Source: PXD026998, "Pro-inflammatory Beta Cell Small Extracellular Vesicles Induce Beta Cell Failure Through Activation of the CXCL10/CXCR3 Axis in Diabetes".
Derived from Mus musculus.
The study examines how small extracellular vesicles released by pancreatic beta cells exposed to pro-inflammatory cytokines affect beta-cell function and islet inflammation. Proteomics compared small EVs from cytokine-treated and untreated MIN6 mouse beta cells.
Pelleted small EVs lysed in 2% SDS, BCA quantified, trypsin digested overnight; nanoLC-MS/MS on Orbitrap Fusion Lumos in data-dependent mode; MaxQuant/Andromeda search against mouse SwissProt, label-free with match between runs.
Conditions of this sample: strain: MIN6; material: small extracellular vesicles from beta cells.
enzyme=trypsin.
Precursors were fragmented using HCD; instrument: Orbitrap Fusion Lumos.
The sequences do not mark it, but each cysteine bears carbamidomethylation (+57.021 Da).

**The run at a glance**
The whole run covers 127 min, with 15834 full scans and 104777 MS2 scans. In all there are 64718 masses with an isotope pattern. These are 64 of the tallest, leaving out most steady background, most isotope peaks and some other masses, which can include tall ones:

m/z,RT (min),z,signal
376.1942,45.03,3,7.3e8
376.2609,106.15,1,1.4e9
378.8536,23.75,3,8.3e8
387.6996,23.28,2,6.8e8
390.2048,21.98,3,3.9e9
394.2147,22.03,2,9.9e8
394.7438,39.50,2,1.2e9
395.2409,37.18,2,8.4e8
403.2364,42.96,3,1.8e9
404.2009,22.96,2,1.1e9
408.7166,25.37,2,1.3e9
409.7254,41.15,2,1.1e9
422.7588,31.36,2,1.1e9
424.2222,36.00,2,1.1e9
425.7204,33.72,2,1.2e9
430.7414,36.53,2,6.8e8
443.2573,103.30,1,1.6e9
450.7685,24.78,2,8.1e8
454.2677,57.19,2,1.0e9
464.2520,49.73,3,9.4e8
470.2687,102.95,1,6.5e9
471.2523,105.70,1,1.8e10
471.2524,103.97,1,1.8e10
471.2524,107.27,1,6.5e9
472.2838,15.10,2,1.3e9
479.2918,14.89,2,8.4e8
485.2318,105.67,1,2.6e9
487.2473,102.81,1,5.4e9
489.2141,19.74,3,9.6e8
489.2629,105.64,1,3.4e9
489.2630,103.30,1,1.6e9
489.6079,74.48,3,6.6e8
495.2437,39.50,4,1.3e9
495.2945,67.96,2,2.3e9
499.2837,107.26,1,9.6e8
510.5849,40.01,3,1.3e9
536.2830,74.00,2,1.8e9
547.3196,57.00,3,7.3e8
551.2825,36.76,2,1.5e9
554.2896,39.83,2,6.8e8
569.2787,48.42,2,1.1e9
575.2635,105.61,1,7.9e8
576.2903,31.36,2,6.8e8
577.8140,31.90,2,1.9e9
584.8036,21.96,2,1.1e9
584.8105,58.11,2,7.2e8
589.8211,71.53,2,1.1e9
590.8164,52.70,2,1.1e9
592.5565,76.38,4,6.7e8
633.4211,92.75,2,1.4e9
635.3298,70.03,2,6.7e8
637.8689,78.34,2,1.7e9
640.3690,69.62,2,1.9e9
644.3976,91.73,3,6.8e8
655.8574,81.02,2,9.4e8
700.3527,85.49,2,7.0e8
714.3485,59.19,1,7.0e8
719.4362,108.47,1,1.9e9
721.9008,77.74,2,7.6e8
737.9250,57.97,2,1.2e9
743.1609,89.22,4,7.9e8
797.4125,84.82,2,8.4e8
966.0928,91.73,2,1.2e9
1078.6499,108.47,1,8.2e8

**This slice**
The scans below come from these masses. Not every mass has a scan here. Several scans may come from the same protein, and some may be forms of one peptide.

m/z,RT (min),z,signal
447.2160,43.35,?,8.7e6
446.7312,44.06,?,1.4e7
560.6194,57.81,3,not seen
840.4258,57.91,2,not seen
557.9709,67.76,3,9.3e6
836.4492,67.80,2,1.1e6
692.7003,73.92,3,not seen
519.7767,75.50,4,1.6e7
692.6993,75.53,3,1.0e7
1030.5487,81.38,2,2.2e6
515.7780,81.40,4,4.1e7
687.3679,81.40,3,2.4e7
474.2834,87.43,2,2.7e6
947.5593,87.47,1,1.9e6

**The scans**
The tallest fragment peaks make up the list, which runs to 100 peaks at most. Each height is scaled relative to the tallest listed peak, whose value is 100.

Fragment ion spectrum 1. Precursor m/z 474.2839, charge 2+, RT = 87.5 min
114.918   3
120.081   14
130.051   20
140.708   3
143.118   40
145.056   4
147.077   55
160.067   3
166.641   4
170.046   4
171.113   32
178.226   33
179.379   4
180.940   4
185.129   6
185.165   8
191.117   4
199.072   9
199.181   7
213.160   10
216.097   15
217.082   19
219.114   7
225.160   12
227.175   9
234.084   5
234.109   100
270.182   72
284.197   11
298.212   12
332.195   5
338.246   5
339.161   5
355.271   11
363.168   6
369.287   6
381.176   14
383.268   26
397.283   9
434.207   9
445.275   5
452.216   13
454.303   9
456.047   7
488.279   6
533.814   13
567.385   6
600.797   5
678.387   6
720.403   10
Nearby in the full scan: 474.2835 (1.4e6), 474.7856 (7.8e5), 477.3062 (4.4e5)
Suggested sequence: GLVLIAFSQ
Chance of being right: 0.99
Other contenders: nothing close
Peaks accounted for: Imm-F 120.081; y1-NH3 130.051; a2 143.118; y1 147.077; b2 171.113; internal-IA 185.129; internal-LV-CO 185.165; internal-AF-CO 191.117; internal-LI-CO 199.181; internal-LV 213.160; y2-H2O 216.097; y2-NH3 217.082; internal-AF 219.114; internal-LI 227.175; y2 234.109; b3 270.182; internal-LIA 298.212; a4 355.271; y3-H2O 363.168; y3 381.176; b4 383.268; internal-VLIA 397.283; y4-H2O 434.207; y4 452.216; b6 567.385; y6 678.387

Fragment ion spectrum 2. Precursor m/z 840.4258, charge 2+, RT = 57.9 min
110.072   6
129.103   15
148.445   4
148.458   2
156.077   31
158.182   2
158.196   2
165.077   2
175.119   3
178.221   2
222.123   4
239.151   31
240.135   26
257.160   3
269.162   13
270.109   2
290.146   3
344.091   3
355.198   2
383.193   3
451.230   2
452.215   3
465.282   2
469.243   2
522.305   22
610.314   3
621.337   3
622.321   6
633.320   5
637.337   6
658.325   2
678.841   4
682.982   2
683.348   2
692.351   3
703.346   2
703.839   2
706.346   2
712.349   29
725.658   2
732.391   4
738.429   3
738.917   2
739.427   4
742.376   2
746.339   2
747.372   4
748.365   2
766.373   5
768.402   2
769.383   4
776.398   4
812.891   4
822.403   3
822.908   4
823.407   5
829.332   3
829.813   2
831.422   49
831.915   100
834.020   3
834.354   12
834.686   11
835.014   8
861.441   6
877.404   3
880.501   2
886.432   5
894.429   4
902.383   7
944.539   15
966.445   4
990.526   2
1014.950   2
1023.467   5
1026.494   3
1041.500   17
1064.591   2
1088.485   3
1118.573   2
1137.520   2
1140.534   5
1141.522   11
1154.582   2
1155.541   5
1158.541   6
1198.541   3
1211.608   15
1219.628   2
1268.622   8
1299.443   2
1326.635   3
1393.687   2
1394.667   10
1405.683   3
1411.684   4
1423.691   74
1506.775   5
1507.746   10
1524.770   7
Suggested sequence: QKPDGIFQEDGPVIH
Chance of being right: 0.99
Other contenders: nothing close
Peaks accounted for: Imm-H 110.072; y1 156.077; b2-H2O 239.151; b2-NH3 240.135; b2 257.160; y2 269.162; internal-PDG 270.109; internal-PDGI 383.193; b4-H2O 451.230; b4-NH3 452.215; y4 465.282; b4 469.243; y5 522.305; b6-H2O 621.337; b6-NH3 622.321; y6 637.337; y13-H2O(2+) 703.346; y13-NH3(2+) 703.839; b13(2+) 706.346; y13(2+) 712.349; y7-H2O 748.365; y7 766.373; b7-H2O 768.402; b7-NH3 769.383; y14(2+) 776.398; precursor-H2O(2+) 831.422; precursor-NH3(2+) 831.915; y8-NH3 877.404; y8 894.429; b9-NH3 1026.494; y9 1041.500; b10-H2O 1140.534; b10-NH3 1141.522; y10 1154.582; b10 1158.541; b11-NH3 1198.541; y11 1211.608; y12 1326.635; b13-H2O 1393.687; b13-NH3 1394.667; y13-H2O 1405.683; b13 1411.684; y13 1423.691; b14-H2O 1506.775; b14-NH3 1507.746; b14 1524.770

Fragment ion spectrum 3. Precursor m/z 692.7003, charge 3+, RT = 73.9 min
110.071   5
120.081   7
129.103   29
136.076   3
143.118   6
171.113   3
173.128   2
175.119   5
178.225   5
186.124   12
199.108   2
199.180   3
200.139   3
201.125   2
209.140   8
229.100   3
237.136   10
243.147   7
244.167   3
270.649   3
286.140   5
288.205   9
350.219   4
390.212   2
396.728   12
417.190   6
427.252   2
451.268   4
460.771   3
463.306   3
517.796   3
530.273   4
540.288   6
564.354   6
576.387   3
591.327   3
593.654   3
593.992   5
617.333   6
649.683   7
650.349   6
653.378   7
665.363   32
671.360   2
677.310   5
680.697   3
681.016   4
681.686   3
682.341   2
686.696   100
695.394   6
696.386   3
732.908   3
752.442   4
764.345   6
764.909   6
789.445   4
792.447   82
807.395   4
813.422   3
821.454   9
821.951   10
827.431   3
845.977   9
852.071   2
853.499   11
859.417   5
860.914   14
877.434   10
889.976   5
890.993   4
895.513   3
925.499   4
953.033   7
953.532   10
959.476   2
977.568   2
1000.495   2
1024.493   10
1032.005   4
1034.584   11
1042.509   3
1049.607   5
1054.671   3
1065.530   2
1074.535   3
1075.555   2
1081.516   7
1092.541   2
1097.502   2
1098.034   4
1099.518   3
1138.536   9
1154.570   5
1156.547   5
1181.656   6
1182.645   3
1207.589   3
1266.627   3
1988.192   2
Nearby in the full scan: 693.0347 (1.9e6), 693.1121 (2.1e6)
Suggested sequence: EPAHLM(ox)SLFGGKPMIIYR
Chance of being right: 0.99
Other contenders: nothing close
Peaks accounted for: Imm-H 110.071; Imm-F 120.081; Imm-Y 136.076; internal-SL-CO 173.128; y1 175.119; internal-GK 186.124; a2 199.108; internal-SL 201.125; internal-PM 229.100; internal-GGK 243.147; internal-FGGK 390.212; y6(2+) 396.728; b4-H2O 417.190; y3 451.268; y7(2+) 460.771; y9(2+) 517.796; b5-H2O 530.273; y4 564.354; y10(2+) 591.327; y15(3+) 593.654; y15(3+) 13C 593.992; y16(3+) 617.333; y17(3+) 649.683; b6-H2O 677.310; b13-H2O(2+) 682.341; precursor-H2O(3+) 686.696; y5 695.394; y13-CH4SO(2+) 732.908; b7-H2O 764.345; y13(2+) 764.909; y6 792.447; b15(2+) 813.422; y14(2+) 821.454; y14(2+) 13C 821.951; b8-H2O 877.434; y15(2+) 889.976; y16(2+) 925.499; y8 977.568; b9-H2O 1024.493; y9 1034.584; b9 1042.509; b10-H2O 1081.516; b10 1099.518; b11-H2O 1138.536; b11 1156.547; y10 1181.656; b12-H2O 1266.627
Likely interfering peptide: HVIIIMTDGLHNM(ox)GGDPVTVIHDIR/4 at m/z 693.11, with b2 237.136; y2 288.205; b3 350.219; b4 463.306; y4 540.288; b5 576.387; y5 653.378; y6 752.442

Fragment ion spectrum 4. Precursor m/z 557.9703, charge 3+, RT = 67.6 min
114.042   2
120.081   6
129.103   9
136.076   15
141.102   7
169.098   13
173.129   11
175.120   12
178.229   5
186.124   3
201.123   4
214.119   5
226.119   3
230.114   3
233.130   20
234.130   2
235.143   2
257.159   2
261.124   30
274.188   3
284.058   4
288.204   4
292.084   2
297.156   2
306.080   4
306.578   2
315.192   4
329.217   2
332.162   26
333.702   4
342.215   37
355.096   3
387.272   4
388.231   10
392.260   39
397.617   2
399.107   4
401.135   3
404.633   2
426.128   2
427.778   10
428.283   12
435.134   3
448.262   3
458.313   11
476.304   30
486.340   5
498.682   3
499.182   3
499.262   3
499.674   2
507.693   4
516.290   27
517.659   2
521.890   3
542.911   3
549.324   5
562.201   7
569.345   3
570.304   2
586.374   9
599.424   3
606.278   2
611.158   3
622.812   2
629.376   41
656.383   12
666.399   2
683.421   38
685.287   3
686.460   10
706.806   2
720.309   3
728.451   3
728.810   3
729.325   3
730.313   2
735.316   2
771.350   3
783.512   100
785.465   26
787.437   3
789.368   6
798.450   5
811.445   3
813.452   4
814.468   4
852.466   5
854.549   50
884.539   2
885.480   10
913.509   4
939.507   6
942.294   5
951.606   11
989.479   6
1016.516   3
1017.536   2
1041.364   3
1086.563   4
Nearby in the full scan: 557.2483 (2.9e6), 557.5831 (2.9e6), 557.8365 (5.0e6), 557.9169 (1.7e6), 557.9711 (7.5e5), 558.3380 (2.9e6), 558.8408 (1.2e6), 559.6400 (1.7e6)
Suggested sequence: TVKVPMMSDPQAVLR
Chance of being right: 0.99
Other contenders: nothing close
Peaks accounted for: a2 173.129; y1 175.120; b2 201.123; y2 288.204; internal-PQA 297.156; b3 329.217; y6-NH3(2+) 333.702; y6(2+) 342.215; y3 387.272; b4 428.283; y4 458.313; internal-PMMSD 562.201; y5-NH3 569.345; y5 586.374; y11(2+) 622.812; b6 656.383; y6-NH3 666.399; y6 683.421; y7 798.450; y8 885.480; b9 989.479; y9 1016.516

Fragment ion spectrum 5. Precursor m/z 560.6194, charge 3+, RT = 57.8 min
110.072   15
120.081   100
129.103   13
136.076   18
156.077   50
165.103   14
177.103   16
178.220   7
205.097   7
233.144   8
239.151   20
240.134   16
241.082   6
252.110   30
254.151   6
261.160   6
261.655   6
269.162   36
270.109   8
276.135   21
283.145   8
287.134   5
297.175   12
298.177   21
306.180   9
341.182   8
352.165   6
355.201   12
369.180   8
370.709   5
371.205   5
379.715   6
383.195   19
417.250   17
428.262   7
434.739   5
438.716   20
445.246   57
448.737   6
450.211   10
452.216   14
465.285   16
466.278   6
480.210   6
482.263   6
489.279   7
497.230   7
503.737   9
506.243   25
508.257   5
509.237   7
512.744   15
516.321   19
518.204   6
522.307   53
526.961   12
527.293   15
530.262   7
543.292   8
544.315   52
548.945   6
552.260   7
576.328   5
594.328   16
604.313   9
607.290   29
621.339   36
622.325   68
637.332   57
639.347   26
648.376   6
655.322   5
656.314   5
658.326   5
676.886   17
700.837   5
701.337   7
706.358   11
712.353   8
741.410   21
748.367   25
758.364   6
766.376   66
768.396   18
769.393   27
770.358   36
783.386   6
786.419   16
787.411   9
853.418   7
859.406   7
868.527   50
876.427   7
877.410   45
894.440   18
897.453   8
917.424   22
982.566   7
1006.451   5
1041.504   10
The same neutral mass as scan 2, at another charge and at about the same time. Recurring here: scan 2's y2, y4, y5, y6, y7, y8, y9 and y13(2+).
Suggested sequence: QKPDGIFQEDGPVIH
Chance of being right: 0.99
Other contenders: nothing close
Peaks accounted for: Imm-H 110.072; Imm-F 120.081; y1 156.077; y4(2+) 233.144; b2-H2O 239.151; b2-NH3 240.134; internal-GPV 254.151; internal-IF 261.160; y5(2+) 261.655; y2 269.162; internal-PDG 270.109; internal-FQ 276.135; internal-KPD 341.182; internal-DGPV 369.180; internal-PDGI 383.195; y8-H2O(2+) 438.716; b8-H2O(2+) 448.737; b4-NH3 452.216; y4 465.285; b5-H2O 508.257; b5-NH3 509.237; y9-NH3(2+) 512.744; y5 522.307; internal-PDGIF 530.262; b6-H2O 621.339; b6-NH3 622.325; y6 637.332; b6 639.347; internal-PDGIFQ 658.326; b13(2+) 706.358; y13(2+) 712.353; y7-H2O 748.367; y7 766.376; b7-H2O 768.396; b7-NH3 769.393; b7 786.419; y8-H2O 876.427; y8-NH3 877.410; y8 894.440; b8-NH3 897.453; y9 1041.504

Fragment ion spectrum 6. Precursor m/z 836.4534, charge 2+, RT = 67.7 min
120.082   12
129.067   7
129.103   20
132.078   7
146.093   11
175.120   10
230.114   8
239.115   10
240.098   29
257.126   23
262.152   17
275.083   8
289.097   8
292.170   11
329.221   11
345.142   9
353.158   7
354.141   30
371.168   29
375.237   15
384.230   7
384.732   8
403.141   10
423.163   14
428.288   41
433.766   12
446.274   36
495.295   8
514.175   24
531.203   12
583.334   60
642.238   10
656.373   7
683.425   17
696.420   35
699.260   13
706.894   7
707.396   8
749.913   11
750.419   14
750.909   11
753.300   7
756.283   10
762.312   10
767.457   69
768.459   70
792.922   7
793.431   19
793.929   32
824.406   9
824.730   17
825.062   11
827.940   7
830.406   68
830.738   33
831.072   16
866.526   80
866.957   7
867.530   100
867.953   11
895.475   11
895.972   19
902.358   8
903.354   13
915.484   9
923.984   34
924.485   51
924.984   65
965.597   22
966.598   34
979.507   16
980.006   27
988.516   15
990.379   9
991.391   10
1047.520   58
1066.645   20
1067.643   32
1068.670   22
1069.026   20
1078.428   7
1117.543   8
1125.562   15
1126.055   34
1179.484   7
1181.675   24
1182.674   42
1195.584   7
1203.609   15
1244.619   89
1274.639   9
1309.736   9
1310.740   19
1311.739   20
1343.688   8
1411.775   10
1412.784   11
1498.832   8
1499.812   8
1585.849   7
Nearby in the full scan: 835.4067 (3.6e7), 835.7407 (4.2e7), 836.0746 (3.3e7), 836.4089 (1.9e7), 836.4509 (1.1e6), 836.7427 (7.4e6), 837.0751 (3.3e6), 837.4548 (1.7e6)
Same neutral mass as scan 4, at another charge and at about the same time. Recurring here: scan 4's b3, b4, y1 and y6.
Suggested sequence: TVKVPMMSDPQAVLR
Chance of being right: 0.90
Other contenders: nothing close
Peaks accounted for: y1 175.120; b3 329.221; b4 428.288; y6 683.425; precursor-NH3(2+) 827.940; y11 1244.619; y12 1343.688
Likely interfering peptide: QQNCQGGFSSTQDTVVALHALSR/3 at m/z 835.41, with b2 257.126; y2 262.152; b3 371.168; y3 375.237; y4 446.274; b4 531.203; y5 583.334; y6 696.420; y7 767.457; y8 866.526; y9 965.597; y10 1066.645; y11 1181.675; y12 1309.736

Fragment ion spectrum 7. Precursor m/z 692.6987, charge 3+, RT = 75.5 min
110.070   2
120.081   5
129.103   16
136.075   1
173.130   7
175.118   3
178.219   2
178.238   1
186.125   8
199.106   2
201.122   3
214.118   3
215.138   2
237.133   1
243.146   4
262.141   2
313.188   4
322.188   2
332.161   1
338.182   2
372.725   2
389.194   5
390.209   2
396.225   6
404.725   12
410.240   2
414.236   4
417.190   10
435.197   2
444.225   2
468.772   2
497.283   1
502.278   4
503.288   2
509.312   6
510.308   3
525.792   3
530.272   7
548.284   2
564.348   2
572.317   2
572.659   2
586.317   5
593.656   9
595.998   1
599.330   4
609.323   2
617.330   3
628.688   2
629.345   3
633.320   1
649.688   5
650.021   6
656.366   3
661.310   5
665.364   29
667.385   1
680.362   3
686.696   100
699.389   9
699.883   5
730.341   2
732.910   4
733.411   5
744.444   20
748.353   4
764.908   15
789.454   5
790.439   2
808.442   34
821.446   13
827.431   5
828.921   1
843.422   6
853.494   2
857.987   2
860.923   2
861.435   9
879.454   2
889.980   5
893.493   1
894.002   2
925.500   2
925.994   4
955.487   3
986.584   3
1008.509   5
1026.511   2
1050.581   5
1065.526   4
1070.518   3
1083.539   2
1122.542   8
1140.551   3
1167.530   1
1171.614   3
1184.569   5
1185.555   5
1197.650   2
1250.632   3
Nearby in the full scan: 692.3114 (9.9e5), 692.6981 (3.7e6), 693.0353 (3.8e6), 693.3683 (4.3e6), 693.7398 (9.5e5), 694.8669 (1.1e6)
The same precursor as scan 3, but 2 min later. A modification may sit on another residue here, which would move the fragments between the two sites. The peaks in common include scan 3's y4, y13(2+), y14(2+), y15(2+), y15(3+), y16(2+), y16(3+) and y17(3+).
Suggested sequence: EPAHLMSLFGGKPM(ox)IIYR
Chance of being right: 0.99
Other contenders: nothing close
Peaks accounted for: Imm-H 110.070; Imm-F 120.081; Imm-Y 136.075; internal-SL-CO 173.130; y1 175.118; internal-GK 186.125; a2 199.106; internal-SL 201.122; internal-GGK 243.146; internal-AHL 322.188; y2 338.182; y6-CH4SO(2+) 372.725; y6(2+) 404.725; b4-H2O 417.190; b4 435.197; y7(2+) 468.772; y8(2+) 497.283; y9(2+) 525.792; b5-H2O 530.272; b5 548.284; y4 564.348; y15(3+) 593.656; y10(2+) 599.330; y16(3+) 617.330; y17(3+) 649.688; y17(3+) 13C 650.021; b6-H2O 661.310; y12-CH4SO(2+) 667.385; precursor-H2O(3+) 686.696; y12(2+) 699.389; y13-CH4SO(2+) 732.910; y13-CH4SO(2+) 13C 733.411; y6-CH4SO 744.444; b7-H2O 748.353; y13(2+) 764.908; y14-CH4SO(2+) 789.454; y6 808.442; y14(2+) 821.446; b8-H2O 861.435; b8 879.454; y15(2+) 889.980; y16-CH4SO(2+) 893.493; y16-CH4SO(2+) 13C 894.002; y16(2+) 925.500; y16(2+) 13C 925.994; y9-CH4SO 986.584; b9-H2O 1008.509; b9 1026.511; y9 1050.581; b10-H2O 1065.526; b10 1083.539; b11-H2O 1122.542; b11 1140.551; y10 1197.650; b12-H2O 1250.632

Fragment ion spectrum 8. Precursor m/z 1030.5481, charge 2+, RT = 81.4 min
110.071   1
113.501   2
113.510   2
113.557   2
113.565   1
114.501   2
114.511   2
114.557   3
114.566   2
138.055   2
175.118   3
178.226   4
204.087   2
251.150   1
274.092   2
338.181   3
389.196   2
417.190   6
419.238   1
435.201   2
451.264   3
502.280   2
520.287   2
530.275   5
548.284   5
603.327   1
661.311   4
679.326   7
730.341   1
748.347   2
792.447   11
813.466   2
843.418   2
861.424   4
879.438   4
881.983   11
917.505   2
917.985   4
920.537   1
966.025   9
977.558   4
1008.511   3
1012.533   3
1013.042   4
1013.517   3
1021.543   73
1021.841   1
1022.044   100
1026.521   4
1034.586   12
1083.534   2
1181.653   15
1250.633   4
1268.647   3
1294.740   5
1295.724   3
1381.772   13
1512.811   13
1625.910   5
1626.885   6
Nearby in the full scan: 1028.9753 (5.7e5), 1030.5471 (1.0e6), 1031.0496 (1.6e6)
Relative to scan 7, this peptide measures about 15.99 Da lighter. Recurring here: scan 7's b4, b5, b8, b9, b10, y1 and y2. Shifted by that mass, divided by the ion's charge: scan 7's y6 to 792.447, y9 to 1034.586, y10 to 1181.653, y15(2+) to 881.983, y16(2+) to 917.505.
Suggested sequence: EPAHLMSLFGGKPMIIYR
Chance of being right: 0.99
Other contenders: nothing close
Peaks accounted for: Imm-H 110.071; y1 175.118; internal-HL 251.150; y2 338.181; b4-H2O 417.190; internal-PAHL 419.238; b4 435.201; y3 451.264; a5 520.287; b5-H2O 530.275; b5 548.284; b6-H2O 661.311; b6 679.326; b7-H2O 748.347; y6 792.447; b8-H2O 861.424; b8 879.438; y15(2+) 881.983; y16(2+) 917.505; y7 920.537; y17(2+) 966.025; y8 977.558; b9-H2O 1008.511; precursor-H2O(2+) 1021.543; precursor-NH3(2+) 1022.044; b9 1026.521; y9 1034.586; b10 1083.534; y10 1181.653; b12-H2O 1250.633; b12 1268.647; y11 1294.740; y12 1381.772; y13 1512.811; y14 1625.910

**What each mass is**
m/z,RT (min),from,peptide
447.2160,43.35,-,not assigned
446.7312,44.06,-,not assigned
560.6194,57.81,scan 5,QKPDGIFQEDGPVIH
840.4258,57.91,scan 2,QKPDGIFQEDGPVIH
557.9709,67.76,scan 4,TVKVPMMSDPQAVLR
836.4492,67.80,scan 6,TVKVPMMSDPQAVLR
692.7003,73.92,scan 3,EPAHLM(ox)SLFGGKPMIIYR
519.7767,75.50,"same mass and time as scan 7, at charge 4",EPAHLMSLFGGKPM(ox)IIYR
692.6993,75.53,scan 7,EPAHLMSLFGGKPM(ox)IIYR
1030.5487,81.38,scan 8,EPAHLMSLFGGKPMIIYR
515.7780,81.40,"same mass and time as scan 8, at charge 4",EPAHLMSLFGGKPMIIYR
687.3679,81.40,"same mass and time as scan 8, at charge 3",EPAHLMSLFGGKPMIIYR
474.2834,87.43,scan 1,GLVLIAFSQ
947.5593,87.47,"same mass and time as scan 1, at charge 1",GLVLIAFSQ